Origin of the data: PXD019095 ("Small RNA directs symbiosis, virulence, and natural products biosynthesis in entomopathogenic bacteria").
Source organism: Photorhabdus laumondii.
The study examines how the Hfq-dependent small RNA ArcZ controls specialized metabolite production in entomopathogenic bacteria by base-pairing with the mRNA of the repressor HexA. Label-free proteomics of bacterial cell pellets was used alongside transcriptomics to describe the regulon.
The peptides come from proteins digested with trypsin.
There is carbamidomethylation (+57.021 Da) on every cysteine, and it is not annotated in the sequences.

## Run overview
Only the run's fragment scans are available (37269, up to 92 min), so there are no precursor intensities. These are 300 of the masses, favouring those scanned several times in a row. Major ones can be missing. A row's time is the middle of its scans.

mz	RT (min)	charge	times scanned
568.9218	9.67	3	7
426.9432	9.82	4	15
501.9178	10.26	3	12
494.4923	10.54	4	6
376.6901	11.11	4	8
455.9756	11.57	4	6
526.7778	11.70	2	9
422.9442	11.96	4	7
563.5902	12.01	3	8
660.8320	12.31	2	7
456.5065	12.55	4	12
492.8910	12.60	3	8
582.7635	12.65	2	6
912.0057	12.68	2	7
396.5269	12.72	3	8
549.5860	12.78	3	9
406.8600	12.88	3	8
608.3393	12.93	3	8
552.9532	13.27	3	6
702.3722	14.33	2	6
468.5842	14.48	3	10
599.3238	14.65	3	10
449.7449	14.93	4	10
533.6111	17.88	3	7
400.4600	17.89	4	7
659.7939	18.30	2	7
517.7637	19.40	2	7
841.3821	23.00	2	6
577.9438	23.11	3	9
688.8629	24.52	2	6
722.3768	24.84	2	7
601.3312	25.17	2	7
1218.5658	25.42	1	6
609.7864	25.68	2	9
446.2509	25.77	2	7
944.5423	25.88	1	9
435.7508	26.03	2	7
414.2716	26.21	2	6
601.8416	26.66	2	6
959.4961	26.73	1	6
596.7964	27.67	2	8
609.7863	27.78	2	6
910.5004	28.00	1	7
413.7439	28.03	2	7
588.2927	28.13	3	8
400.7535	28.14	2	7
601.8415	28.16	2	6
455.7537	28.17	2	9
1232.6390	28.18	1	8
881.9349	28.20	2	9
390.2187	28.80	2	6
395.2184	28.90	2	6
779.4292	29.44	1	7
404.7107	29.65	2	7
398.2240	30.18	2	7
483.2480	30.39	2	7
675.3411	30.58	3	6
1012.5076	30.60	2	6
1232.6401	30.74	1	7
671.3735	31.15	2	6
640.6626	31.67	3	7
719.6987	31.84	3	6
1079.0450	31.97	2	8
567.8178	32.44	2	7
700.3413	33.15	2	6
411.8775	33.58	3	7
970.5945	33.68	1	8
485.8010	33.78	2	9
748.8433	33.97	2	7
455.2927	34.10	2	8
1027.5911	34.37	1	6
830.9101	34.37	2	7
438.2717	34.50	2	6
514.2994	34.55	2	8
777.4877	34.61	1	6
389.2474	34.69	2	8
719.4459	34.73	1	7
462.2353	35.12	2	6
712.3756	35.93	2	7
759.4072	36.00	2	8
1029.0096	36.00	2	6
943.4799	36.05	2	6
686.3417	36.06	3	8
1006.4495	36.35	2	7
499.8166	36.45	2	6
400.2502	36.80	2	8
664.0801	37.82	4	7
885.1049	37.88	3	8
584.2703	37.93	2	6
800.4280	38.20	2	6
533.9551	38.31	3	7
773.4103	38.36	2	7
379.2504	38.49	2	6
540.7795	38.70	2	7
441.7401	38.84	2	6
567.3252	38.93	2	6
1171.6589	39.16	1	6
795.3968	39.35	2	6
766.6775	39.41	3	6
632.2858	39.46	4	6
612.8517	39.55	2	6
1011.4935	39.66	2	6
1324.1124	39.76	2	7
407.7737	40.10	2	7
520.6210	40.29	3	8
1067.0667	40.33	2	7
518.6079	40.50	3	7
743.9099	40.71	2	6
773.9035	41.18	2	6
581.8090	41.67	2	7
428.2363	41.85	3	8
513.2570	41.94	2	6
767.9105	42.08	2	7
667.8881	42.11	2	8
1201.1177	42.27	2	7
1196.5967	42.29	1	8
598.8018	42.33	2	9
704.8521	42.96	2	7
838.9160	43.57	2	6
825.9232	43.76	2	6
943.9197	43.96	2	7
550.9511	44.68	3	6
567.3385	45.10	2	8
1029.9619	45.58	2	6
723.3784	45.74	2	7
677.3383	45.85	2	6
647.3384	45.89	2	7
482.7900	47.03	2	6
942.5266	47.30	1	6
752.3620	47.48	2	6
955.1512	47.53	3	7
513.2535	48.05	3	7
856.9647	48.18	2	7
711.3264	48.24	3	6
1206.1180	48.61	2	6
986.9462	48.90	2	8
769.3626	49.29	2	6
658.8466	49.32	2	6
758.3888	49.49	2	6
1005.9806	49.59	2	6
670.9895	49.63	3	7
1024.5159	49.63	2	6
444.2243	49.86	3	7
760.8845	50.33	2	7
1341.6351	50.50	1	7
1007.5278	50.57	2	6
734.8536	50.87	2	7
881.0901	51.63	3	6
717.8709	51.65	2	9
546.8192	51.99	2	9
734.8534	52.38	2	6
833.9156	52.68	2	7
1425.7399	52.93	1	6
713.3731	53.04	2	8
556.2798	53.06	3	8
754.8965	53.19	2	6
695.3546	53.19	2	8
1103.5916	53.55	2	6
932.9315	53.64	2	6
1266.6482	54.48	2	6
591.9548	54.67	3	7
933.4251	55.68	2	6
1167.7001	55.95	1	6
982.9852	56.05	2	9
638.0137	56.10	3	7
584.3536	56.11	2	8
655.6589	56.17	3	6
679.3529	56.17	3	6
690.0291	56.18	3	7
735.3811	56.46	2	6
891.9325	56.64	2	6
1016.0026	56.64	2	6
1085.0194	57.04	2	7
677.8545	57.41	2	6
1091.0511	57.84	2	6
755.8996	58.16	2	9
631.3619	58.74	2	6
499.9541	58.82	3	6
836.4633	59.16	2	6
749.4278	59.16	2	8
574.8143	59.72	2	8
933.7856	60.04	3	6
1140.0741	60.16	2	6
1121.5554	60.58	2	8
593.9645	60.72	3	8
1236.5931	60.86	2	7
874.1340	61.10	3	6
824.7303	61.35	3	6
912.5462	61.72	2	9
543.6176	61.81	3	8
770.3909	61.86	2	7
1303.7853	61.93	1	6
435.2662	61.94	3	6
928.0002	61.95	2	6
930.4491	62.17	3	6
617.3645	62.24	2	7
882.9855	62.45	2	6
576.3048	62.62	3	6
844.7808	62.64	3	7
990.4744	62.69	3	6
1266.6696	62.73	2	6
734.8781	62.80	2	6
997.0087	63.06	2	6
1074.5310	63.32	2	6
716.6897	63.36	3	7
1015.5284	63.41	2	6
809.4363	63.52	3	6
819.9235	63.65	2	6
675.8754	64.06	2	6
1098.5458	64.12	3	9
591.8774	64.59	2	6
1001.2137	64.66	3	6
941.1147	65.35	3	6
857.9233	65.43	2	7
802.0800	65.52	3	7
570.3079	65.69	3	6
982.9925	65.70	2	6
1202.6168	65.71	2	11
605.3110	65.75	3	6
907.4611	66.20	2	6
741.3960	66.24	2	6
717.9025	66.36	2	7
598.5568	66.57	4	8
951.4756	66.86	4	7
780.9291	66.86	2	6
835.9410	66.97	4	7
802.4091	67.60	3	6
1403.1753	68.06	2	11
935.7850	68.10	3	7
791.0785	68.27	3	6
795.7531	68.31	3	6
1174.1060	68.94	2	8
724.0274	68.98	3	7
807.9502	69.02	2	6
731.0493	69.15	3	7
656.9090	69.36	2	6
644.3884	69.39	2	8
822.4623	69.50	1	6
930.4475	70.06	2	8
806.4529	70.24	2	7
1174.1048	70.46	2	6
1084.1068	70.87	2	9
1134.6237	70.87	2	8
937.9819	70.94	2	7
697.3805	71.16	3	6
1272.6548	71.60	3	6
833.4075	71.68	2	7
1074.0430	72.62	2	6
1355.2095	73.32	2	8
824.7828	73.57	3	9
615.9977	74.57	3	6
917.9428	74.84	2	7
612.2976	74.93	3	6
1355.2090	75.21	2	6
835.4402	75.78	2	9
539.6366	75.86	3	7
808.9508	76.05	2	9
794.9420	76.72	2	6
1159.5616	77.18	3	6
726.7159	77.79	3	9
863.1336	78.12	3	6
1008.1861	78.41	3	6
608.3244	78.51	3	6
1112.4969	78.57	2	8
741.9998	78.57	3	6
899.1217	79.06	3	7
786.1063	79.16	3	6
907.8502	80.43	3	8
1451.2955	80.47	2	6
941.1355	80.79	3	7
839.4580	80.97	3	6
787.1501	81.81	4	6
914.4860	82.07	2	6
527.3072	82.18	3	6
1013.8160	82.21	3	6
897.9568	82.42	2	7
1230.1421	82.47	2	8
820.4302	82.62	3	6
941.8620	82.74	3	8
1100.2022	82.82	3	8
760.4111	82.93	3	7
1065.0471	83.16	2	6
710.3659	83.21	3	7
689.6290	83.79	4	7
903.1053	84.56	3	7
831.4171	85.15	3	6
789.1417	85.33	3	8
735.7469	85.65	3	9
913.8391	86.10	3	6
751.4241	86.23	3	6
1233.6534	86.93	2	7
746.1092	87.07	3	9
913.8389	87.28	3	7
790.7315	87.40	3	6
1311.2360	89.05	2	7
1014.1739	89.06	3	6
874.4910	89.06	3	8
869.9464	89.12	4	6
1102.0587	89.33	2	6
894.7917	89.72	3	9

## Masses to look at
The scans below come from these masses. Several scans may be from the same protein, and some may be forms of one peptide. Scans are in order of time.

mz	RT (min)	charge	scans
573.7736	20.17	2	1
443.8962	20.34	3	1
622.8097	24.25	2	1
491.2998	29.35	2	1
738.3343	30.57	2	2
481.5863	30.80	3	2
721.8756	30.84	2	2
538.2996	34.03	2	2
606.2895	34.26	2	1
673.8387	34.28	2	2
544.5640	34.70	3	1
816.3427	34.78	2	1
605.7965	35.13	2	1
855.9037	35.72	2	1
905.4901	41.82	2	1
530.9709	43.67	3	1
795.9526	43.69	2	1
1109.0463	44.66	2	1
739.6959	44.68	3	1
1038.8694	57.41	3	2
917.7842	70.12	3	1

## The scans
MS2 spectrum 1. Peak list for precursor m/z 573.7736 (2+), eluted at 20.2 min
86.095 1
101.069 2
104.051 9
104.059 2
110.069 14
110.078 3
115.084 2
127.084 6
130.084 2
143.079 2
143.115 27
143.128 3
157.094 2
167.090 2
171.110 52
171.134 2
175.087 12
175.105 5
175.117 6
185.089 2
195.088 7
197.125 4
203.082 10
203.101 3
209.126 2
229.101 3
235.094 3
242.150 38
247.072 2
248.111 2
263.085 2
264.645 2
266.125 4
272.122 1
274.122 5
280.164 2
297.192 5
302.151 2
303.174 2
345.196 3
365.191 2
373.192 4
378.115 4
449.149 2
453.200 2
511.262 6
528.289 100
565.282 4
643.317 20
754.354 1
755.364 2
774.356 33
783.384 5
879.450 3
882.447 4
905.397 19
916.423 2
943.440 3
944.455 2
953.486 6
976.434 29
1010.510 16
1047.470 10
Annotation:
101.069: immonium Q
104.051: immonium M
115.084: int(AA-28)
143.079: int(AA)
175.087: int(AM-28)
175.117: y1
203.082: int(AM)
235.094: int(MM-28)
242.150: b3
247.072: int(MD)
263.085: int(MM)
274.122: int(AAM)
303.174: y2
345.196: a4
373.192: b4
378.115: int(MMD)
449.149: int(AMMD)
453.200: y7^2+
511.262: y4-17
528.289: y4
643.317: y5
774.356: y6
905.397: y7
976.434: y8
1047.470: y9
Putative IDs:
1. VAAMMDPQQR - firm, 99%
Source protein: Polyketide synthase (GPY51_15770, A0A6L9JRD0)
Probably mixed in: HGAVSVMQYR (2+, m/z 574.29): b2 195.088, b3 266.125, b4 365.191, y6 783.384, y7 882.447, y8 953.486, y9 1010.510

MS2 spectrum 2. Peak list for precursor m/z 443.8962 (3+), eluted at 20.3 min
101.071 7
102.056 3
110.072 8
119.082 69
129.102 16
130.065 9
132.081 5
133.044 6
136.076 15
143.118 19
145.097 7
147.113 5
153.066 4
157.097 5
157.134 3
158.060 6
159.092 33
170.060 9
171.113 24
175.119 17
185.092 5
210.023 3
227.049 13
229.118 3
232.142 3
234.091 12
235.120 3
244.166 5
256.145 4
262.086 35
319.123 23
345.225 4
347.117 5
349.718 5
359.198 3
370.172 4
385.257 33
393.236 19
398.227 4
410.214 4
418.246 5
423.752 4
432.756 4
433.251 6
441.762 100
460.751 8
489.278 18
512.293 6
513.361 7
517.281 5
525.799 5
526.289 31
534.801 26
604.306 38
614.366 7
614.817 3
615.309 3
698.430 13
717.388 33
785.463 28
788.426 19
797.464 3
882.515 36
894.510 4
Annotation:
101.071: immonium Q
133.044: immonium C(cam)
157.097: int(PS-28)
159.092: immonium W
175.119: y1
185.092: int(PS)
234.091: a2
262.086: b2
319.123: int(CW-28)
347.117: int(CW)
349.718: y6^2+
370.172: int(PSGQ)
385.257: y3
393.236: y7^2+
410.214: y10^3+
432.756: y8-18^2+
433.251: y8-17^2+
441.762: y8^2+
525.799: y9-18^2+
526.289: y9-17^2+
534.801: y9^2+
614.817: y10^2+
615.309: y10^2+ isotope
698.430: y6
785.463: y7
882.515: y8
Putative IDs:
1. TCWPSGQKPLR - firm, 99%
Source protein: Polyketide synthase (GPY51_15770, A0A6L9JRD0)

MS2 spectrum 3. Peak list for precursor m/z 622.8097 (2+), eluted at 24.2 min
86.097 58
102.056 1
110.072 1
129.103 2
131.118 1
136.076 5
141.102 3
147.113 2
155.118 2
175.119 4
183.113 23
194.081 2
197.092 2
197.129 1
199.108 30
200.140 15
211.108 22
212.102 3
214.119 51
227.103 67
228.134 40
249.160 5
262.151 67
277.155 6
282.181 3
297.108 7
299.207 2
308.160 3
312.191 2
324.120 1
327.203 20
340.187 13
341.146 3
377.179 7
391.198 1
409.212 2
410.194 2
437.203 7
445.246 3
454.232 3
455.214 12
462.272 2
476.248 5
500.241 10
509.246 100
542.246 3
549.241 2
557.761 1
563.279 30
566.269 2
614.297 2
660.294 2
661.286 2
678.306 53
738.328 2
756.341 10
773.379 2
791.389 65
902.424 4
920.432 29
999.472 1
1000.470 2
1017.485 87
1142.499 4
Annotation:
86.097: immonium L/I
102.056: immonium E
175.119: y1
199.108: int(PE-28)
200.140: a2
211.108: b2-17
212.102: int(NP)
227.103: int(PE)
228.134: b2
262.151: y2
308.160: b3-17
340.187: int(PEI)
341.146: int(NPE)
377.179: y3
437.203: b4-17
454.232: b4
455.214: int(PEID)
476.248: y4
500.241: y9-18^2+
509.246: y9^2+
542.246: int(PEIDS)
563.279: y5
566.269: y10^2+
614.297: precursor-17^2+
660.294: y6-18
661.286: y6-17
678.306: y6
773.379: y7-18
791.389: y7
902.424: y8-18
920.432: y8
999.472: y9-18
1017.485: y9
Putative IDs:
1. LNPEIDSVDSR - firm, 99%
Source protein: Polyketide synthase (GPY51_15770, A0A6L9JRD0)

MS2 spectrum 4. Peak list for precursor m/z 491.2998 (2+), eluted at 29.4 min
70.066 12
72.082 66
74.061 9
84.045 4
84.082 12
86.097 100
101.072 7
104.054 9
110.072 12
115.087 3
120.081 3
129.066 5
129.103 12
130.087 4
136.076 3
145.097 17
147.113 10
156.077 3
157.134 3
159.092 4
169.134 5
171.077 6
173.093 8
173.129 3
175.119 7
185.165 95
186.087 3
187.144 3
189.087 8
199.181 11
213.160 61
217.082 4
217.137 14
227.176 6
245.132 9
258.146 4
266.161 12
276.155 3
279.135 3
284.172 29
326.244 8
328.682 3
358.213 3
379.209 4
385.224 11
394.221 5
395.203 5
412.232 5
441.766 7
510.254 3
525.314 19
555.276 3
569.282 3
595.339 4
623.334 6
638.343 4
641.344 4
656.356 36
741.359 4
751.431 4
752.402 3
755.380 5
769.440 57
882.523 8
Annotation:
72.082: immonium V
84.045: immonium Q-17
84.082: immonium K-17
86.097: immonium L/I
101.072: immonium Q
104.054: immonium M
110.072: immonium H
129.103: y1-18
130.087: y1-17
147.113: y1
185.165: a2
199.181: int(LL-28)
213.160: b2
217.137: int(LM-28)
227.176: int(LL)
245.132: int(LM)
266.161: y2-18
284.172: y2
326.244: b3
328.682: y5^2+
358.213: int(LLM)
379.209: int(LQH)
385.224: y6^2+
394.221: y3-18
395.203: y3-17
412.232: y3
441.766: y7^2+
510.254: int(MLQH)
525.314: y4
656.356: y5
769.440: y6
882.523: y7
Putative IDs:
1. VLLMLQHK - firm, 99%
Source protein: Polyketide synthase (GPY51_15770, A0A6L9JRD0)

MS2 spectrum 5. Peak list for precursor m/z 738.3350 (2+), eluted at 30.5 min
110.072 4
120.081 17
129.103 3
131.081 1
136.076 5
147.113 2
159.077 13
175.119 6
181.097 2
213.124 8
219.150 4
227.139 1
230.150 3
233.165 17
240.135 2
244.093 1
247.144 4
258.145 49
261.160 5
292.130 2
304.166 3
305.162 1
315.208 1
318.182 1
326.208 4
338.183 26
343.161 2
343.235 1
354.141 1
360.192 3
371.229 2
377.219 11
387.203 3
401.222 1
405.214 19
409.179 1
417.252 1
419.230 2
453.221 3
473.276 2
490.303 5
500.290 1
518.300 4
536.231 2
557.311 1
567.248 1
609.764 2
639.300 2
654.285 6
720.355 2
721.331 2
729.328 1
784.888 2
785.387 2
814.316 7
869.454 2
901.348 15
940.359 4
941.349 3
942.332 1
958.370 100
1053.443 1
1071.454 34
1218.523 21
Annotation:
120.081: immonium F
131.081: a2
136.076: immonium Y
159.077: b2
175.119: y1
219.150: int(VF-28)
230.150: a3
233.165: int(FI-28)
240.135: b3-18
247.144: int(VF)
258.145: b3
261.160: int(FI)
304.166: int(GVF)
318.182: int(FIG)
338.183: y2
377.219: a4
387.203: b4-18
405.214: b4
417.252: int(GVFI)
490.303: a5
500.290: b5-18
518.300: b5
536.231: y9^2+
557.311: b6-18
567.248: y4
609.764: y10^2+
654.285: y5
729.328: precursor-18^2+
814.316: y6
901.348: y7
940.359: y8-18
941.349: y8-17
958.370: y8
1053.443: y9-18
1071.454: y9
1218.523: y10
Putative IDs:
1. TGVFIGSCSNDYR - firm, 99%
Source protein: Polyketide synthase (GPY51_15770, A0A6L9JRD0)

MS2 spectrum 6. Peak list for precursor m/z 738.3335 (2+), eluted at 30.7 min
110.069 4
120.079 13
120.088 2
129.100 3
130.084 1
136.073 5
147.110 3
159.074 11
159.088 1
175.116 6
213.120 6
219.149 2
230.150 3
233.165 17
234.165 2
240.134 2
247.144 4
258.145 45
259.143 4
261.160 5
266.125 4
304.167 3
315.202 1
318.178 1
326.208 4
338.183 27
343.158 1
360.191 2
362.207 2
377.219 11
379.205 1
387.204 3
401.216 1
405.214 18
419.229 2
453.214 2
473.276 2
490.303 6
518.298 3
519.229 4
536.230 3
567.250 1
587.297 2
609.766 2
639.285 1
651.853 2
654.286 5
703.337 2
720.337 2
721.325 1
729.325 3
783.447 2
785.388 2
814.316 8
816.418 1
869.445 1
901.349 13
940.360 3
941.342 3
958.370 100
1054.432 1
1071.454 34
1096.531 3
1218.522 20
Same precursor as scan 5 and at about the same time. Recurring here: that scan's y5, y6, y7, y8, y9, y9^2+, y10 and y10^2+.
Annotation:
120.079: immonium F
219.149: int(VF-28)
230.150: a3
233.165: int(FI-28)
234.165: int(FI-28) isotope
240.134: b3-18
247.144: int(VF)
258.145: b3
261.160: int(FI)
304.167: int(GVF)
318.178: int(FIG)
338.183: y2
377.219: a4
387.204: b4-18
405.214: b4
453.214: y3
490.303: a5
518.298: b5
536.230: y9^2+
567.250: y4
609.766: y10^2+
654.286: y5
729.325: precursor-18^2+
814.316: y6
901.349: y7
940.360: y8-18
941.342: y8-17
958.370: y8
1054.432: y9-17
1071.454: y9
1218.522: y10
Putative IDs:
1. TGVFIGSCSNDYR - firm, 99%
Source protein: Polyketide synthase (GPY51_15770, A0A6L9JRD0)

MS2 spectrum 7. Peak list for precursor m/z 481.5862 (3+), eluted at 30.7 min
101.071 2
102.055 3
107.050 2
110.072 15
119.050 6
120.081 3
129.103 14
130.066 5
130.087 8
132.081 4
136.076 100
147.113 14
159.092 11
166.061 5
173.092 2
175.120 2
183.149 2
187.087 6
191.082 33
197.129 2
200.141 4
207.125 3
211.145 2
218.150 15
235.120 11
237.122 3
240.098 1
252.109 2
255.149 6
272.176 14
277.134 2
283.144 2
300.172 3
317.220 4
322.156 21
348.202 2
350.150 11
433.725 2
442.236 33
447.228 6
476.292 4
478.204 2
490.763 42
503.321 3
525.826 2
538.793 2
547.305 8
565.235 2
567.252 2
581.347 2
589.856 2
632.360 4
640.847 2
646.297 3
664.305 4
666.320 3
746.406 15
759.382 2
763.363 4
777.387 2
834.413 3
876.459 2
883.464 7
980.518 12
Annotation:
102.055: immonium E
110.072: immonium H
129.103: y1-18
130.087: y1-17
136.076: immonium Y
147.113: y1
159.092: immonium W
183.149: int(LP-28)
200.141: y2-18
207.125: int(PH-28)
211.145: int(LP)
218.150: y2
235.120: int(PH)
252.109: int(HN)
272.176: int(WL-28)
300.172: int(WL)
317.220: y3
322.156: a2
348.202: int(LPH)
350.150: b2
433.725: y8-17^2+
442.236: y8^2+
478.204: int(PHNE)
490.763: y9^2+
503.321: y5
538.793: y10-17^2+
547.305: y10^2+
565.235: int(PHNES)
632.360: y6
664.305: int(PHNESV)
746.406: y7
883.464: y8
980.518: y9
Putative IDs:
1. YWLPHNESVVAK - firm, 99%
Source protein: Polyketide synthase (GPY51_15770, A0A6L9JRD0)

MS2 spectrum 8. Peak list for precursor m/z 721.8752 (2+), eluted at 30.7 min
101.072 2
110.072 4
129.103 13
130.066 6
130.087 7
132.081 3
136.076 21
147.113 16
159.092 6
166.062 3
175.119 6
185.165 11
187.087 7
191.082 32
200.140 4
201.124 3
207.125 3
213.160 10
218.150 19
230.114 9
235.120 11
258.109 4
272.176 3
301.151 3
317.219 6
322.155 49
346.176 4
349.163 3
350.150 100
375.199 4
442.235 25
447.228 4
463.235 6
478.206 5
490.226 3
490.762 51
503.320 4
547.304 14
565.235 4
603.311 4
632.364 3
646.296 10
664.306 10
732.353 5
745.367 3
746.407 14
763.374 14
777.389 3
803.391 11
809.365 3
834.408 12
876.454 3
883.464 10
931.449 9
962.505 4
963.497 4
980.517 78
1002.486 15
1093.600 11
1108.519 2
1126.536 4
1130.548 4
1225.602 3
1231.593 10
The same neutral mass as scan 7, at another charge and at about the same time. The peaks in common include scan 7's y5, y6, y7, y8, y8^2+, y9, y9^2+ and y10^2+.
Annotation:
110.072: immonium H
129.103: y1-18
130.087: y1-17
136.076: immonium Y
147.113: y1
159.092: immonium W
200.140: y2-18
201.124: y2-17
207.125: int(PH-28)
218.150: y2
235.120: int(PH)
317.219: y3
322.155: a2
349.163: int(PHN)
350.150: b2
442.235: y8^2+
463.235: b3
478.206: int(PHNE)
490.762: y9^2+
503.320: y5
547.304: y10^2+
565.235: int(PHNES)
632.364: y6
664.306: int(PHNESV)
746.407: y7
883.464: y8
962.505: y9-18
963.497: y9-17
980.517: y9
1093.600: y10
1108.519: b9-18
1126.536: b9
1225.602: b10
Putative IDs:
1. YWLPHNESVVAK - firm, 99%
Source protein: Polyketide synthase (GPY51_15770, A0A6L9JRD0)
Probably mixed in: IVTQAQAEIDAER (2+, m/z 722.38): y1 175.119, b2 213.160, y3 375.199, y4 490.226, y5 603.311, y6 732.353, y7 803.391, y8 931.449, y9 1002.486, y10 1130.548, y11 1231.593

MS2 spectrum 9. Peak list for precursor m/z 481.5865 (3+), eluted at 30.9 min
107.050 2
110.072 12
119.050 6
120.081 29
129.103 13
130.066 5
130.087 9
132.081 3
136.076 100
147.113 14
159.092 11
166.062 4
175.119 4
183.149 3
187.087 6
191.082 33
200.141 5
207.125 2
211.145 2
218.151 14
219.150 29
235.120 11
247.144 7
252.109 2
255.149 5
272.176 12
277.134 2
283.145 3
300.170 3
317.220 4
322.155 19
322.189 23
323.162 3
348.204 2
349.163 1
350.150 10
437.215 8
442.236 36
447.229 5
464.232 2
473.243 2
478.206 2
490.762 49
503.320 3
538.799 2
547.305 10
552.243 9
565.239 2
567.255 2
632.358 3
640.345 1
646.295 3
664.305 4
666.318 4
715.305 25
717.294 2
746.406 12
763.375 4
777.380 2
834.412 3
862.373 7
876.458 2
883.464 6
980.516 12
The same precursor as scan 7 and at about the same time. Shared peaks include that scan's y5, y6, y7, y8, y8^2+, y9, y9^2+ and y10^2+.
Annotation:
110.072: immonium H
129.103: y1-18
130.087: y1-17
136.076: immonium Y
147.113: y1
159.092: immonium W
183.149: int(LP-28)
200.141: y2-18
207.125: int(PH-28)
211.145: int(LP)
218.151: y2
235.120: int(PH)
252.109: int(HN)
272.176: int(WL-28)
300.170: int(WL)
317.220: y3
322.155: a2
323.162: a2 isotope
348.204: int(LPH)
349.163: int(PHN)
350.150: b2
442.236: y8^2+
478.206: int(PHNE)
490.762: y9^2+
503.320: y5
547.305: y10^2+
565.239: int(PHNES)
632.358: y6
640.345: y11^2+
664.305: int(PHNESV)
746.406: y7
883.464: y8
980.516: y9
Putative IDs:
1. YWLPHNESVVAK - firm, 99%
Source protein: Polyketide synthase (GPY51_15770, A0A6L9JRD0)

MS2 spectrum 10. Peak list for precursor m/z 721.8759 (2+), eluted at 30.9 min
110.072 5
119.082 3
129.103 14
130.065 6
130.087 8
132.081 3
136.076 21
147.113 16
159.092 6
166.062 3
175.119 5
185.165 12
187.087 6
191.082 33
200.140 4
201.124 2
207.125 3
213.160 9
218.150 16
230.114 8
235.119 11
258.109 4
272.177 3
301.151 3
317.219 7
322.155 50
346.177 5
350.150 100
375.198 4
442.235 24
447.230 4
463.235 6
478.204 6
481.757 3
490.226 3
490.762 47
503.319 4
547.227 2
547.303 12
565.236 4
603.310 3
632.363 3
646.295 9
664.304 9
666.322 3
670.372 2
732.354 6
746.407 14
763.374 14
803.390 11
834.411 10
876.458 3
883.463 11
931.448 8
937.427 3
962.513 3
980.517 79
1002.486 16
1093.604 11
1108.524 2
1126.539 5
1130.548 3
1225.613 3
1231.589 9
Same neutral mass as scan 9, at another charge and at about the same time. The peaks in common include scan 9's y5, y6, y7, y8, y8^2+, y9, y9^2+ and y10^2+.
Annotation:
110.072: immonium H
129.103: y1-18
130.087: y1-17
136.076: immonium Y
147.113: y1
159.092: immonium W
200.140: y2-18
201.124: y2-17
207.125: int(PH-28)
218.150: y2
235.119: int(PH)
317.219: y3
322.155: a2
350.150: b2
442.235: y8^2+
463.235: b3
478.204: int(PHNE)
481.757: y9-18^2+
490.762: y9^2+
503.319: y5
547.303: y10^2+
565.236: int(PHNES)
632.363: y6
664.304: int(PHNESV)
746.407: y7
883.463: y8
962.513: y9-18
980.517: y9
1093.604: y10
1108.524: b9-18
1126.539: b9
Putative IDs:
1. YWLPHNESVVAK - firm, 99%
Source protein: Polyketide synthase (GPY51_15770, A0A6L9JRD0)
Probably mixed in: IVTQAQAEIDAER (2+, m/z 722.38): y1 175.119, b2 213.160, y3 375.198, y4 490.226, y5 603.310, y6 732.354, y7 803.390, y8 931.448, y9 1002.486, y10 1130.548, y11 1231.589

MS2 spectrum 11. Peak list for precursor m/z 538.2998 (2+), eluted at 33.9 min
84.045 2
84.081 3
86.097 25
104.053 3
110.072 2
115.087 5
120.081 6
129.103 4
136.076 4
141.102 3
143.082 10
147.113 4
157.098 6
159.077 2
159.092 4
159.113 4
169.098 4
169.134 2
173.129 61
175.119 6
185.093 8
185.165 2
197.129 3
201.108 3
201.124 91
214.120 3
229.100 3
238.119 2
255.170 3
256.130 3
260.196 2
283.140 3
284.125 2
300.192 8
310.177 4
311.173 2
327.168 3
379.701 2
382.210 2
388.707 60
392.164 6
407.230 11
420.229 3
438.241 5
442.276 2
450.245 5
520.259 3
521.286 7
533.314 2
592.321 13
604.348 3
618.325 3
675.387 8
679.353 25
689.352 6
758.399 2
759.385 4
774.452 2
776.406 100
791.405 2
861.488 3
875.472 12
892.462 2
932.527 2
Annotation:
84.045: immonium Q-17
86.097: immonium L/I
115.087: int(AA-28)
120.081: immonium F
143.082: int(AA)
157.098: int(PS-28)
159.077: int(SA)
169.134: int(VP-28)
173.129: a2
175.119: y1
185.093: int(PS)
197.129: int(VP)
201.124: b2
238.119: int(PSA-18)
256.130: int(PSA)
300.192: b3
327.168: int(PSAA)
379.701: y7-18^2+
388.707: y7^2+
438.241: y8^2+
450.245: y3
521.286: y4
592.321: y5
679.353: y6
758.399: y7-18
759.385: y7-17
776.406: y7
875.472: y8
Putative IDs:
1. SIVPSAAFQR - firm, 99%
Source protein: Polyketide synthase (GPY51_15770, A0A6L9JRD0)

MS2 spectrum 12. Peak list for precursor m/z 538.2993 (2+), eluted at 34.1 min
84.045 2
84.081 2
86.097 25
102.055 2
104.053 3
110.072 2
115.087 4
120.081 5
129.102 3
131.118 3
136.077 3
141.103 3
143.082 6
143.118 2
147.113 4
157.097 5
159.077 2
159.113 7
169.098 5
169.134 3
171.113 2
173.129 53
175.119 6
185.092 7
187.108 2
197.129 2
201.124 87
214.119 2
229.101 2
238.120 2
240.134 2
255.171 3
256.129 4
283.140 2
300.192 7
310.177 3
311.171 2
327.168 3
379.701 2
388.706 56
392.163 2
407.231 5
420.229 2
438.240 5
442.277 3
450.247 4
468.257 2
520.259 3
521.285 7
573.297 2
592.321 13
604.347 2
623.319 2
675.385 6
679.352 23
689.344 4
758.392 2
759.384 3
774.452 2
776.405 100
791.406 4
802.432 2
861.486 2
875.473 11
Same precursor as scan 11 and at about the same time. Recurring here: scan 11's y3, y4, y5, y6, y7, y7^2+, y8 and y8^2+.
Annotation:
84.045: immonium Q-17
86.097: immonium L/I
115.087: int(AA-28)
120.081: immonium F
143.082: int(AA)
157.097: int(PS-28)
159.077: int(SA)
169.134: int(VP-28)
173.129: a2
175.119: y1
185.092: int(PS)
197.129: int(VP)
201.124: b2
238.120: int(PSA-18)
256.129: int(PSA)
300.192: b3
327.168: int(PSAA)
379.701: y7-18^2+
388.706: y7^2+
438.240: y8^2+
450.247: y3
521.285: y4
592.321: y5
679.352: y6
758.392: y7-18
759.384: y7-17
776.405: y7
875.473: y8
Putative IDs:
1. SIVPSAAFQR - firm, 99%
Source protein: Polyketide synthase (GPY51_15770, A0A6L9JRD0)

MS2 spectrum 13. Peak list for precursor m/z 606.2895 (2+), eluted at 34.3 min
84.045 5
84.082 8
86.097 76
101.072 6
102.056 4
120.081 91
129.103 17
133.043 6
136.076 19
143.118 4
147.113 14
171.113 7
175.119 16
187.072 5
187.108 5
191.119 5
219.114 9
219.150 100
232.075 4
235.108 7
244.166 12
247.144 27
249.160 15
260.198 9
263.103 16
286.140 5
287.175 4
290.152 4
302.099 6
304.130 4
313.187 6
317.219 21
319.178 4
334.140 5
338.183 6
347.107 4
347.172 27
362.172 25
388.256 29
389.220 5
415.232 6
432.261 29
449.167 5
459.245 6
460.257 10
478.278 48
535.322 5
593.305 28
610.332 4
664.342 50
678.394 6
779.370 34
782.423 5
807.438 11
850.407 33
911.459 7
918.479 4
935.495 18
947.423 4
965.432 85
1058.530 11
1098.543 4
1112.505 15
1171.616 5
Annotation:
120.081: immonium F
175.119: y1
187.072: int(DA)
219.150: a2
235.108: int(FD-28)
247.144: b2
263.103: int(FD)
302.099: int(DAD)
334.140: int(FDA)
362.172: b3
449.167: int(FDAD)
478.278: y4
593.305: y5
664.342: y6
779.370: y7
850.407: y8
947.423: y9-18
965.432: y9
1112.505: y10
Putative IDs:
1. VFDADAN(deam)GFVR - firm, 99%
Source protein: Polyketide synthase (GPY51_15770, A0A6L9JRD0)

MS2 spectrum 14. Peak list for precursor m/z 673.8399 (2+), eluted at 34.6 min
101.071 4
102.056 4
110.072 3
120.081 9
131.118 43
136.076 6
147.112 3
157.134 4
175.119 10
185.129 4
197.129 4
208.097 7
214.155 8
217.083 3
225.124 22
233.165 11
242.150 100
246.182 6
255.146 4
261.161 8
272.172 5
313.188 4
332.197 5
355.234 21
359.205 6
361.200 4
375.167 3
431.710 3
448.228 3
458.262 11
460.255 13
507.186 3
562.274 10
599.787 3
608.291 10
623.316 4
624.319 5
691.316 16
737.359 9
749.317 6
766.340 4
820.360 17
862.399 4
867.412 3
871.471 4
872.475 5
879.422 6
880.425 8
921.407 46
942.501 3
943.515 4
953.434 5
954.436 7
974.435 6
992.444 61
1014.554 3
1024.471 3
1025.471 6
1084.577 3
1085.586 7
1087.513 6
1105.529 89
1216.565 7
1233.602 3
Annotation:
101.071: immonium Q
102.056: immonium E
157.134: int(LA-28)
175.119: y1
185.129: int(LA)
214.155: a2
225.124: b2-17
242.150: b2
313.188: int(QLA)
355.234: b3
361.200: y2
448.228: y3
562.274: y4
608.291: y10-18^2+
691.316: y5
820.360: y6
921.407: y7
974.435: y8-18
992.444: y8
1087.513: y9-18
1105.529: y9
1216.565: y10-17
Putative IDs:
1. LQLATEENSWR - firm, 99%
Source protein: Polyketide synthase (GPY51_15770, A0A6L9JRD0)
Probably mixed in: QEEHIELIASENYTSPR (3+, m/z 672.66): y2 272.172, y3 359.205, y4 460.255, y5 623.316, y6 737.359, b6 766.340, b7 879.422, y8 953.434, y9 1024.471

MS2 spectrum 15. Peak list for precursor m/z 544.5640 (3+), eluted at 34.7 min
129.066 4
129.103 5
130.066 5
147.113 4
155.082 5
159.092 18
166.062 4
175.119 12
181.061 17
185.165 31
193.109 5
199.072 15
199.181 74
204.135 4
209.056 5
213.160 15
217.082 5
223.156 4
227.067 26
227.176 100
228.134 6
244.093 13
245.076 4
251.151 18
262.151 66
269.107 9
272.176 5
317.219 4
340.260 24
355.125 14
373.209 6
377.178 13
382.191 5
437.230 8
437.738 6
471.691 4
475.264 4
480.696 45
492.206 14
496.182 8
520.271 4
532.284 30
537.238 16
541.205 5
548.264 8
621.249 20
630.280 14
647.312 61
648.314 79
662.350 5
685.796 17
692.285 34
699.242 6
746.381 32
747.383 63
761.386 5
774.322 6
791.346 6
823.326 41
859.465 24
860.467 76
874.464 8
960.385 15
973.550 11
Annotation:
159.092: immonium W
175.119: y1
217.082: a2
227.067: b2-18
245.076: b2
262.151: y2
355.125: b3-18
377.178: y3
382.191: int(LHM)
437.230: int(WLH)
471.691: y8-18^2+
480.696: y8^2+
492.206: y4
537.238: y9^2+
541.205: b4-18
621.249: y5
630.280: y10^2+
692.285: y6
791.346: b6-18
823.326: y7
960.385: y8
Putative IDs:
1. EDQWLHMAEDDSR - firm, 99%
Source protein: Polyketide synthase (GPY51_15770, A0A6L9JRD0)
Probably mixed in: ILLVDGGGSVR (2+, m/z 543.32): b2 227.176, b3 340.260, y5 475.264, y6 532.284, y7 647.312, y8 746.381, y9 859.465

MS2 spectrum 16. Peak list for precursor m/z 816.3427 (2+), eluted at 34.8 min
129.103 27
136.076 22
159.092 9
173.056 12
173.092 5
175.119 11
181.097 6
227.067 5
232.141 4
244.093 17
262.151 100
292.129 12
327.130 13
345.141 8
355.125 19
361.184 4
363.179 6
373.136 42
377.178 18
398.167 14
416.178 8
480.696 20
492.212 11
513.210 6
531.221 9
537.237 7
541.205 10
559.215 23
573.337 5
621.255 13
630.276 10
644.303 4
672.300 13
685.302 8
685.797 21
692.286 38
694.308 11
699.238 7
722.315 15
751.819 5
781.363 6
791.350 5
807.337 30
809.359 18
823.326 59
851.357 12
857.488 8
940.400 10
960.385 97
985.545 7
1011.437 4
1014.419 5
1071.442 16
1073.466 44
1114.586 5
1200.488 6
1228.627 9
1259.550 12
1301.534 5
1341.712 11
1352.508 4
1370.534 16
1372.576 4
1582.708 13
Same neutral mass as scan 15, at another charge and at about the same time. The peaks in common include that scan's y2, y3, y6, y7, y8, y8^2+, y9^2+ and y10^2+.
Annotation:
159.092: immonium W
175.119: y1
227.067: b2-18
262.151: y2
345.141: a3
355.125: b3-18
373.136: b3
377.178: y3
480.696: y8^2+
531.221: a4
537.237: y9^2+
541.205: b4-18
559.215: b4
630.276: y10^2+
644.303: a5
672.300: b5
685.302: y11-18^2+
692.286: y6
694.308: y11^2+
751.819: y12^2+
781.363: a6
791.350: b6-18
807.337: precursor-18^2+
809.359: b6
823.326: y7
940.400: b7
960.385: y8
1011.437: b8
1073.466: y9
1259.550: y10
1370.534: b11
Putative IDs:
1. EDQWLHMAEDDSR - firm, 99%
Source protein: Polyketide synthase (GPY51_15770, A0A6L9JRD0)
Probably mixed in: DGATAVGYKPIATEGYETEEGMR (3+, m/z 815.71): b2 173.056, b3 244.093, y3 363.179, b5 416.178, y6 722.315, y7 851.357, y8 1014.419, y9 1071.442, y10 1200.488, y11 1301.534, y12 1372.576, y14 1582.708

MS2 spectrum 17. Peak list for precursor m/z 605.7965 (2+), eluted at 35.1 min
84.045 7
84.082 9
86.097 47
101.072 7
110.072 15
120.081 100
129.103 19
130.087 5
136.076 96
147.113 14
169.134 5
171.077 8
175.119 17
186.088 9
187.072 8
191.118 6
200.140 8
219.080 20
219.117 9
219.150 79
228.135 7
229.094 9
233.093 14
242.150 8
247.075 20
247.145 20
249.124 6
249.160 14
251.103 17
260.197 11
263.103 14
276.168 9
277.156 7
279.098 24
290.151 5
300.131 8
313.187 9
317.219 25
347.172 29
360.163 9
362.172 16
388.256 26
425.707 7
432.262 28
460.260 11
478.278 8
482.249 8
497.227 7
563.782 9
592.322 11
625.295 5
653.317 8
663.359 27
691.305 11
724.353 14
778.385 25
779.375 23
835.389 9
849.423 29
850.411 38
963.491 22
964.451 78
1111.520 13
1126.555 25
Against scan 13, the neutral mass is about 0.99 Da lighter. The peaks in common include scan 13's b2, b3, y1 and y4. Shifted by that mass: that scan's y5 to 592.322, y6 to 663.359, y7 to 778.385, y8 to 849.423, y9 to 964.451.
Annotation:
120.081: immonium F
175.119: y1
219.150: a2
247.145: b2
362.172: b3
478.278: y4
592.322: y5
663.359: y6
778.385: y7
779.375: y7 isotope
849.423: y8
964.451: y9
1111.520: y10
Putative IDs:
1. VFDADANGFVR - firm, 99%
Source protein: Polyketide synthase (GPY51_15770, A0A6L9JRD0)

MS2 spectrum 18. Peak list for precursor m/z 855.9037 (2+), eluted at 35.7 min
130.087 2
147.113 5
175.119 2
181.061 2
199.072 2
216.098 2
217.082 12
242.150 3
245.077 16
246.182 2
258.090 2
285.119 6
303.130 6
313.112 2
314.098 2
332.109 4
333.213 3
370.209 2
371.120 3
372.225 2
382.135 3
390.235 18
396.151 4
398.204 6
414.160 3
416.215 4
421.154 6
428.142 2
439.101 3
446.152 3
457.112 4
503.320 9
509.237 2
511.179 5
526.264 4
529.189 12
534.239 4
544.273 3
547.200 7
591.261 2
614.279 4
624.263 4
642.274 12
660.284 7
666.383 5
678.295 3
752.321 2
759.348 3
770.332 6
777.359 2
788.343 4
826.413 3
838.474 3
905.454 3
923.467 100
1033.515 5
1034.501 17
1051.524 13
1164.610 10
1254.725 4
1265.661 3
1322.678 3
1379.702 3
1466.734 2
Annotation:
130.087: y1-17
147.113: y1
216.098: int(GGT)
217.082: a2
242.150: int(LQ)
245.077: b2
246.182: y2
258.090: int(PC)
303.130: int(SGGT)
314.098: b3-18
332.109: b3
333.213: y3
371.120: b4-18
372.225: y4-18
390.235: y4
421.154: int(PCY)
428.142: b5-18
446.152: b5
503.320: y5
526.264: y9^2+
529.189: b6-18
534.239: int(PCYI)
547.200: b6
591.261: int(PCYIG)
642.274: b7-18
660.284: b7
666.383: y6
678.295: int(PCYIGS)
770.332: b8-18
788.343: b8
826.413: y7
905.454: y8-18
923.467: y8
1033.515: y9-18
1034.501: y9-17
1051.524: y9
1164.610: y10
1265.661: y11
1322.678: y12
1379.702: y13
1466.734: y14
Putative IDs:
1. DESGGTLQPCYIGSVK - firm, 99%
Source protein: Polyketide synthase (GPY51_15770, A0A6L9JRD0)

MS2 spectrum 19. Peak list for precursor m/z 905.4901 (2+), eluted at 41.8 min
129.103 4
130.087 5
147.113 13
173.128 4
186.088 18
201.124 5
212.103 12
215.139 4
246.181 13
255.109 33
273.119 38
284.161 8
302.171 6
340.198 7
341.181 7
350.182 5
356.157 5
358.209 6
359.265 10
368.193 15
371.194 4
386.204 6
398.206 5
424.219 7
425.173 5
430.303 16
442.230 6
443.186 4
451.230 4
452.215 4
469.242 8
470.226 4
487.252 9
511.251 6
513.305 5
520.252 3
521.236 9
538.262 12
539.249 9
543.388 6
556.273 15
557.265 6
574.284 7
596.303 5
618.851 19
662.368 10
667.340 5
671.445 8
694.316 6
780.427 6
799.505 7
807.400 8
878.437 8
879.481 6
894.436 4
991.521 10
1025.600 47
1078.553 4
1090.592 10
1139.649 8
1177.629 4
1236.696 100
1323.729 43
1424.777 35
Annotation:
129.103: y1-18
130.087: y1-17
147.113: y1
173.128: int(SL-28)
186.088: b2
201.124: int(SL)
212.103: int(PN)
215.139: int(LT)
246.181: y2
255.109: b3-18
273.119: b3
284.161: int(SLT-18)
302.171: int(SLT)
358.209: a4
359.265: y3
368.193: b4-18
386.204: b4
430.303: y4
469.242: b5-18
470.226: b5-17
487.252: b5
513.305: y9^2+
543.388: y5
556.273: b6-18
574.284: b6
596.303: int(PEQQI)
618.851: y11^2+
662.368: y12^2+
667.340: int(PEQQIA)
671.445: y6
694.316: int(PNPEQQ)
799.505: y7
1025.600: y9
1139.649: y10
1236.696: y11
1323.729: y12
1424.777: y13
Putative IDs:
1. ANSLTSPNPEQQIALVK - firm, 99%
Source protein: Polyketide synthase (GPY51_15770, A0A6L9JRD0)

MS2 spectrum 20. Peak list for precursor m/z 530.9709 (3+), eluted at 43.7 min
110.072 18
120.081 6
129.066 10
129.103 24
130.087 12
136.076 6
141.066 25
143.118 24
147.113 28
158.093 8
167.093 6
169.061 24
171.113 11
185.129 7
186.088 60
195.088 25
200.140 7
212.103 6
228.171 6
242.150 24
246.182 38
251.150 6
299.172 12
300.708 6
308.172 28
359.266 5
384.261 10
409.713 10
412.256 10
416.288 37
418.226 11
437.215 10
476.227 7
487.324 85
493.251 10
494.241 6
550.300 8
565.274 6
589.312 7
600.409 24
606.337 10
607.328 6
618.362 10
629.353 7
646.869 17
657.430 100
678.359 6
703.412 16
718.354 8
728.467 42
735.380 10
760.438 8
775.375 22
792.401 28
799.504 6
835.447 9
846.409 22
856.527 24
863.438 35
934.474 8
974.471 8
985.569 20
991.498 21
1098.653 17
Annotation:
110.072: immonium H
129.066: int(GA)
129.103: y1-18
130.087: y1-17
143.118: int(IG-28)
147.113: y1
158.093: a2
167.093: int(GH-28)
169.061: b2-17
171.113: int(IG)
185.129: int(LA)
186.088: b2
195.088: int(GH)
228.171: y2-18
242.150: int(AGL)
246.182: y2
251.150: int(HL)
299.172: b3
300.708: y6^2+
308.172: int(IGH)
359.266: y3
416.288: y4
437.215: int(GHLE)
476.227: b5-17
487.324: y5
493.251: b5
589.312: b6-17
600.409: y6
606.337: b6
618.362: y13^2+
646.869: y14^2+
657.430: y7
703.412: y15^2+
718.354: b7-17
728.467: y8
735.380: b7
760.438: y16^2+
775.375: b8-17
792.401: b8
799.504: y9
835.447: a9
846.409: b9-17
856.527: y10
863.438: b9
934.474: b10
974.471: b11-17
985.569: y11
991.498: b11
1098.653: y12
Putative IDs:
1. ANIGHLEGAAGLAGIVK - firm, 99%
Source protein: Polyketide synthase (GPY51_15770, A0A6L9JRD0)

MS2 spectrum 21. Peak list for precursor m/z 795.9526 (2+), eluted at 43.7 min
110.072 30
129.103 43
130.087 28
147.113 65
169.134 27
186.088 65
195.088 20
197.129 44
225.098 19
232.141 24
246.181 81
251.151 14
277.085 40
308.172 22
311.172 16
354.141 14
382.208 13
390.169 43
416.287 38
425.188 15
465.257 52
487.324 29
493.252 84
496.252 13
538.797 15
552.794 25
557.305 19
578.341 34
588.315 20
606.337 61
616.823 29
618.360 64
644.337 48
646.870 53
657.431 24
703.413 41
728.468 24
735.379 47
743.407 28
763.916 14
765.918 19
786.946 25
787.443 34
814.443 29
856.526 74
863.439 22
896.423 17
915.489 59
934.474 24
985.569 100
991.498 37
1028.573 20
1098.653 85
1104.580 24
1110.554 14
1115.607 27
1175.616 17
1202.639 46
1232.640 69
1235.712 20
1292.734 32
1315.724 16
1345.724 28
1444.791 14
Same neutral mass as scan 20, in a different charge state and at about the same time. Shared peaks include that scan's y7, y8, y10, y11, y12, y13^2+, y14^2+ and y15^2+.
Annotation:
110.072: immonium H
129.103: y1-18
130.087: y1-17
147.113: y1
186.088: b2
195.088: int(GH)
246.181: y2
251.151: int(HL)
308.172: int(IGH)
416.287: y4
465.257: a5
487.324: y5
493.252: b5
496.252: b11^2+
552.794: b12^2+
578.341: a6
588.315: b13^2+
606.337: b6
616.823: b14^2+
618.360: y13^2+
646.870: y14^2+
657.431: y7
703.413: y15^2+
728.468: y8
735.379: b7
786.946: precursor-18^2+
787.443: precursor-17^2+
856.526: y10
863.439: b9
934.474: b10
985.569: y11
991.498: b11
1098.653: y12
1104.580: b12
1175.616: b13
1232.640: b14
1235.712: y13
1292.734: y14
1345.724: b15
1444.791: b16
Putative IDs:
1. ANIGHLEGAAGLAGIVK - firm, 99%
Source protein: Polyketide synthase (GPY51_15770, A0A6L9JRD0)

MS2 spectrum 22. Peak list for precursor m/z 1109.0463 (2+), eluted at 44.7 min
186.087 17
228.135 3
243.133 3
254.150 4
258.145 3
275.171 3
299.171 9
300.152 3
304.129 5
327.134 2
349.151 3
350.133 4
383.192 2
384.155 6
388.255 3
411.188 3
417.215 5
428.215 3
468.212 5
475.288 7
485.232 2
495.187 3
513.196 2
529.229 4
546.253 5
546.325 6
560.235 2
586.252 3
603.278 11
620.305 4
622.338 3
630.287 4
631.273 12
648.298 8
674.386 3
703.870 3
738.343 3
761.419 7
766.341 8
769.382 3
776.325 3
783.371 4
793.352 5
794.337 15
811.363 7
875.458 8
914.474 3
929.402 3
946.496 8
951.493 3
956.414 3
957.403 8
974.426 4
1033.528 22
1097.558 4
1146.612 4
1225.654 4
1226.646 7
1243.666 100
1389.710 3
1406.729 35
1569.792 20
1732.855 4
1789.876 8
Annotation:
186.087: b2
228.135: int(NL)
243.133: int(LE)
258.145: y2-17
275.171: y2
299.171: b3
300.152: int(LEG)
327.134: int(YY)
350.133: int(EGY)
384.155: int(GYY)
388.255: y3
411.188: b4-17
428.215: b4
468.212: b5-17
475.288: y4
485.232: b5
513.196: int(EGYY)
546.325: y5
620.305: a6
622.338: y12^2+
630.287: b6-18
631.273: b6-17
648.298: b6
674.386: y6
703.870: y13^2+
761.419: y7
783.371: a7
793.352: b7-18
794.337: b7-17
811.363: b7
875.458: y8
946.496: y9
956.414: b8-18
957.403: b8-17
974.426: b8
1033.528: y10
1146.612: y11
1225.654: y12-18
1226.646: y12-17
1243.666: y12
1389.710: y13-17
1406.729: y13
1569.792: y14
1732.855: y15
1789.876: y16
Putative IDs:
1. ANLEGYYYPISANSQASLQK - firm, 99%
Source protein: Polyketide synthase (GPY51_15770, A0A6L9JRD0)

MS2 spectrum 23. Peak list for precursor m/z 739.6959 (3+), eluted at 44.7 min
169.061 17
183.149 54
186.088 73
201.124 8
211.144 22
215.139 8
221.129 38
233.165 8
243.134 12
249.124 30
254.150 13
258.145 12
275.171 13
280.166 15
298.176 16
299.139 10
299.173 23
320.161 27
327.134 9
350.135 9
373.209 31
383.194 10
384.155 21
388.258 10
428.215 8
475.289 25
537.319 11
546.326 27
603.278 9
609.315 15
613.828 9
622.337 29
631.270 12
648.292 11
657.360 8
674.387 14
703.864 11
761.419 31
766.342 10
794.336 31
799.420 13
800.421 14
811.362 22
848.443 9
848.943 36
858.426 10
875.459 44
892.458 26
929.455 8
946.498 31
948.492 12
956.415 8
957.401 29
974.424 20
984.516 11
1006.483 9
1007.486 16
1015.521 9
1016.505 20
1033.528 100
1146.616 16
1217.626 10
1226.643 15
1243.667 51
Same neutral mass as scan 22, in a different charge state and at about the same time. Shared peaks include that scan's y7, y8, y9, y10, y11, y12, y12^2+ and y13^2+.
Annotation:
169.061: b2-17
183.149: int(PI-28)
186.088: b2
201.124: int(IS)
211.144: int(PI)
215.139: int(LE-28)
243.134: int(LE)
258.145: y2-17
275.171: y2
280.166: int(PIS-18)
298.176: int(PIS)
299.139: int(YY-28)
299.173: b3
327.134: int(YY)
350.135: int(EGY)
384.155: int(GYY)
388.258: y3
428.215: b4
475.289: y4
546.326: y5
613.828: y12-17^2+
622.337: y12^2+
631.270: b6-17
648.292: b6
657.360: y6-17
674.387: y6
703.864: y13^2+
761.419: y7
794.336: b7-17
811.362: b7
858.426: y8-17
875.459: y8
946.498: y9
956.415: b8-18
957.401: b8-17
974.424: b8
1015.521: y10-18
1016.505: y18^2+
1033.528: y10
1146.616: y11
1226.643: y12-17
1243.667: y12
Putative IDs:
1. ANLEGYYYPISANSQASLQK - good, 90%
Source protein: Polyketide synthase (GPY51_15770, A0A6L9JRD0)

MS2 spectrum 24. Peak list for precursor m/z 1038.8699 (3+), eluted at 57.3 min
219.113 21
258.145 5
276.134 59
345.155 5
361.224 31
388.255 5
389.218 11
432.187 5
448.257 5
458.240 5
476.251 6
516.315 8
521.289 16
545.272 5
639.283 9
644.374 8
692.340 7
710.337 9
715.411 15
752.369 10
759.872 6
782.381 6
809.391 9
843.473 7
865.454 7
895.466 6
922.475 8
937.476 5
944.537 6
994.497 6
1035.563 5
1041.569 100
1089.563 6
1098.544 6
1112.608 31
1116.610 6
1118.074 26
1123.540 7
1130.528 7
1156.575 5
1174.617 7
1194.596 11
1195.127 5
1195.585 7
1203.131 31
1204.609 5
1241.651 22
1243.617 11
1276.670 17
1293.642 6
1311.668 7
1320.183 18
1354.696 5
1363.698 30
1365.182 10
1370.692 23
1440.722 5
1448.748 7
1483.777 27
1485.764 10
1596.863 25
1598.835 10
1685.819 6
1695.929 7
Annotation:
219.113: b2
258.145: int(GLS)
276.134: b3
361.224: a4
388.255: y3
389.218: b4
448.257: a5
458.240: b5-18
476.251: b5
516.315: y4
521.289: y9^2+
545.272: b6-18
644.374: y5
692.340: b7-18
715.411: y6
759.872: b16^2+
843.473: y7
937.476: b10
994.497: b11
1041.569: y9
1089.563: y20^2+
1112.608: y10
1118.074: y21^2+
1174.617: y22^2+
1195.585: b13
1203.131: y23^2+
1241.651: y11
1276.670: y24^2+
1311.668: y25-17^2+
1320.183: y25^2+
1354.696: y26-18^2+
1363.698: y26^2+
1370.692: y12
1448.748: y28^2+
1483.777: y13
1596.863: y14
1695.929: y15
Putative IDs:
1. FAGLSSFGLGGSNSHVILEEAPTQAQQQIK - firm, 99%
Source protein: Polyketide synthase (GPY51_15770, A0A6L9JRD0)

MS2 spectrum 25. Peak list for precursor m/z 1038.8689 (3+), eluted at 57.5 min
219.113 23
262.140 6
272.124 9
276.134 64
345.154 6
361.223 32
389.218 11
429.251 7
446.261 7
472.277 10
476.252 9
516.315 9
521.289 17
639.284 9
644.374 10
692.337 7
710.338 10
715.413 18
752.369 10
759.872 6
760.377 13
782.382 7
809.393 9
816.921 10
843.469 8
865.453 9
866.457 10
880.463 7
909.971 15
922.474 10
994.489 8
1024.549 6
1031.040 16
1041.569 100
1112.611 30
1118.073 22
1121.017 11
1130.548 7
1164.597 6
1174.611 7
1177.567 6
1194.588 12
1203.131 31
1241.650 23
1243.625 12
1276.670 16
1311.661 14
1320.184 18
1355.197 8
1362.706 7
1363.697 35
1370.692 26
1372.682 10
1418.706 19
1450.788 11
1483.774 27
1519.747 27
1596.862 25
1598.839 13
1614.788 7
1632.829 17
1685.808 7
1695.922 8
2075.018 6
Same precursor as scan 24 and at about the same time. Shared peaks include scan 24's y14, y15, y21^2+, y22^2+, y23^2+, y24^2+, y25^2+ and y26^2+.
Annotation:
219.113: b2
276.134: b3
361.223: a4
389.218: b4
476.252: b5
516.315: y4
521.289: y9^2+
644.374: y5
692.337: b7-18
715.413: y6
759.872: b16^2+
843.469: y7
880.463: b9
994.489: b11
1024.549: y9-17
1041.569: y9
1112.611: y10
1118.073: y21^2+
1174.611: y22^2+
1177.567: b13-18
1203.131: y23^2+
1241.650: y11
1276.670: y24^2+
1311.661: y25-17^2+
1320.184: y25^2+
1363.697: y26^2+
1370.692: y12
1483.774: y13
1596.862: y14
1614.788: b17-17
1695.922: y15
Putative IDs:
1. FAGLSSFGLGGSNSHVILEEAPTQAQQQIK - firm, 99%
Source protein: Polyketide synthase (GPY51_15770, A0A6L9JRD0)

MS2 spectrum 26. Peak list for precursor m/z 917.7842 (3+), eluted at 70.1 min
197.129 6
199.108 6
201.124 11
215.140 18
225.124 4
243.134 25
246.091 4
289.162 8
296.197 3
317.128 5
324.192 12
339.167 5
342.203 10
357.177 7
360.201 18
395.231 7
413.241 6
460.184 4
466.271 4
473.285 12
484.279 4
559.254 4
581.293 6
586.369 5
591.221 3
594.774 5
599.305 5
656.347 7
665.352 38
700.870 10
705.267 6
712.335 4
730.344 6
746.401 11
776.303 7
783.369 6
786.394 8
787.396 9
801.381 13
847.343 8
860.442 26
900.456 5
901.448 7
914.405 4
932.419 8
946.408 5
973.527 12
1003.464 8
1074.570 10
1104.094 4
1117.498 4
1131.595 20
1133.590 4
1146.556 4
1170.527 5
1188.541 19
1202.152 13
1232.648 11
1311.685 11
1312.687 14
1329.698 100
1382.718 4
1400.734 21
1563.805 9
Annotation:
199.108: int(PT)
215.140: a2
225.124: b2-18
243.134: b2
289.162: y2
317.128: int(MAN)
324.192: b3-18
342.203: b3
357.177: int(VAAD)
360.201: y3
395.231: b4-18
413.241: b4
466.271: b5-18
473.285: y4
484.279: b5
581.293: b6-18
586.369: y5
599.305: b6
656.347: y12-18^2+
665.352: y12^2+
700.870: y13^2+
712.335: b7-18
730.344: b7
746.401: y6
783.369: b8-18
801.381: b8
860.442: y7
901.448: y17-18^2+
914.405: b9-18
932.419: b9
973.527: y8
1003.464: b10
1074.570: y9
1117.498: b11
1131.595: y10
1170.527: b12-18
1188.541: b12
1232.648: y11
1312.687: y12-17
1329.698: y12
1382.718: y13-18
1400.734: y13
1563.805: y14
Putative IDs:
1. ELVAADMAMANAYAPTGTLNCLLANR - firm, 99%
Source protein: Polyketide synthase (GPY51_15770, A0A6L9JRD0)

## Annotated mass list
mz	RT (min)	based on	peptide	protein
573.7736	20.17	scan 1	VAAMMDPQQR	Polyketide synthase (A0A6L9JRD0)
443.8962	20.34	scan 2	TCWPSGQKPLR	Polyketide synthase (A0A6L9JRD0)
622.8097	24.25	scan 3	LNPEIDSVDSR	Polyketide synthase (A0A6L9JRD0)
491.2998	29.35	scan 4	VLLMLQHK	Polyketide synthase (A0A6L9JRD0)
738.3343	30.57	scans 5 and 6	TGVFIGSCSNDYR	Polyketide synthase (A0A6L9JRD0)
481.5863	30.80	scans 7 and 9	YWLPHNESVVAK	Polyketide synthase (A0A6L9JRD0)
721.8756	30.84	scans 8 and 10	YWLPHNESVVAK	Polyketide synthase (A0A6L9JRD0)
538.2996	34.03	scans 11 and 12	SIVPSAAFQR	Polyketide synthase (A0A6L9JRD0)
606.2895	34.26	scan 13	VFDADAN(deam)GFVR	Polyketide synthase (A0A6L9JRD0)
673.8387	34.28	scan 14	LQLATEENSWR	Polyketide synthase (A0A6L9JRD0)
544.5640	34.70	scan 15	EDQWLHMAEDDSR	Polyketide synthase (A0A6L9JRD0)
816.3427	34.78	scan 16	EDQWLHMAEDDSR	Polyketide synthase (A0A6L9JRD0)
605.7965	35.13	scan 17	VFDADANGFVR	Polyketide synthase (A0A6L9JRD0)
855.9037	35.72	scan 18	DESGGTLQPCYIGSVK	Polyketide synthase (A0A6L9JRD0)
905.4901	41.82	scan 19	ANSLTSPNPEQQIALVK	Polyketide synthase (A0A6L9JRD0)
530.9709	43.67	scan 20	ANIGHLEGAAGLAGIVK	Polyketide synthase (A0A6L9JRD0)
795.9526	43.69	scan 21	ANIGHLEGAAGLAGIVK	Polyketide synthase (A0A6L9JRD0)
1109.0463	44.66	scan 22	ANLEGYYYPISANSQASLQK	Polyketide synthase (A0A6L9JRD0)
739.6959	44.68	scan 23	ANLEGYYYPISANSQASLQK	Polyketide synthase (A0A6L9JRD0)
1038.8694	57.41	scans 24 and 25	FAGLSSFGLGGSNSHVILEEAPTQAQQQIK	Polyketide synthase (A0A6L9JRD0)
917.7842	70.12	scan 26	ELVAADMAMANAYAPTGTLNCLLANR	Polyketide synthase (A0A6L9JRD0)

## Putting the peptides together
- Scans 1, 2, 3, 4, 5, 6, 7, 8, 9, 10, 11, 12, 13, 14, 15, 16, 17, 18, 19, 20, 21, 22, 23, 24, 25 and 26: 16 peptides of Polyketide synthase (GPY51_15770, A0A6L9JRD0). These scans cover residues 120-129, 154-192, 263-273, 310-326, 367-439, 447-496, 556-568, 581-591 and 604-615 of its 616 residues.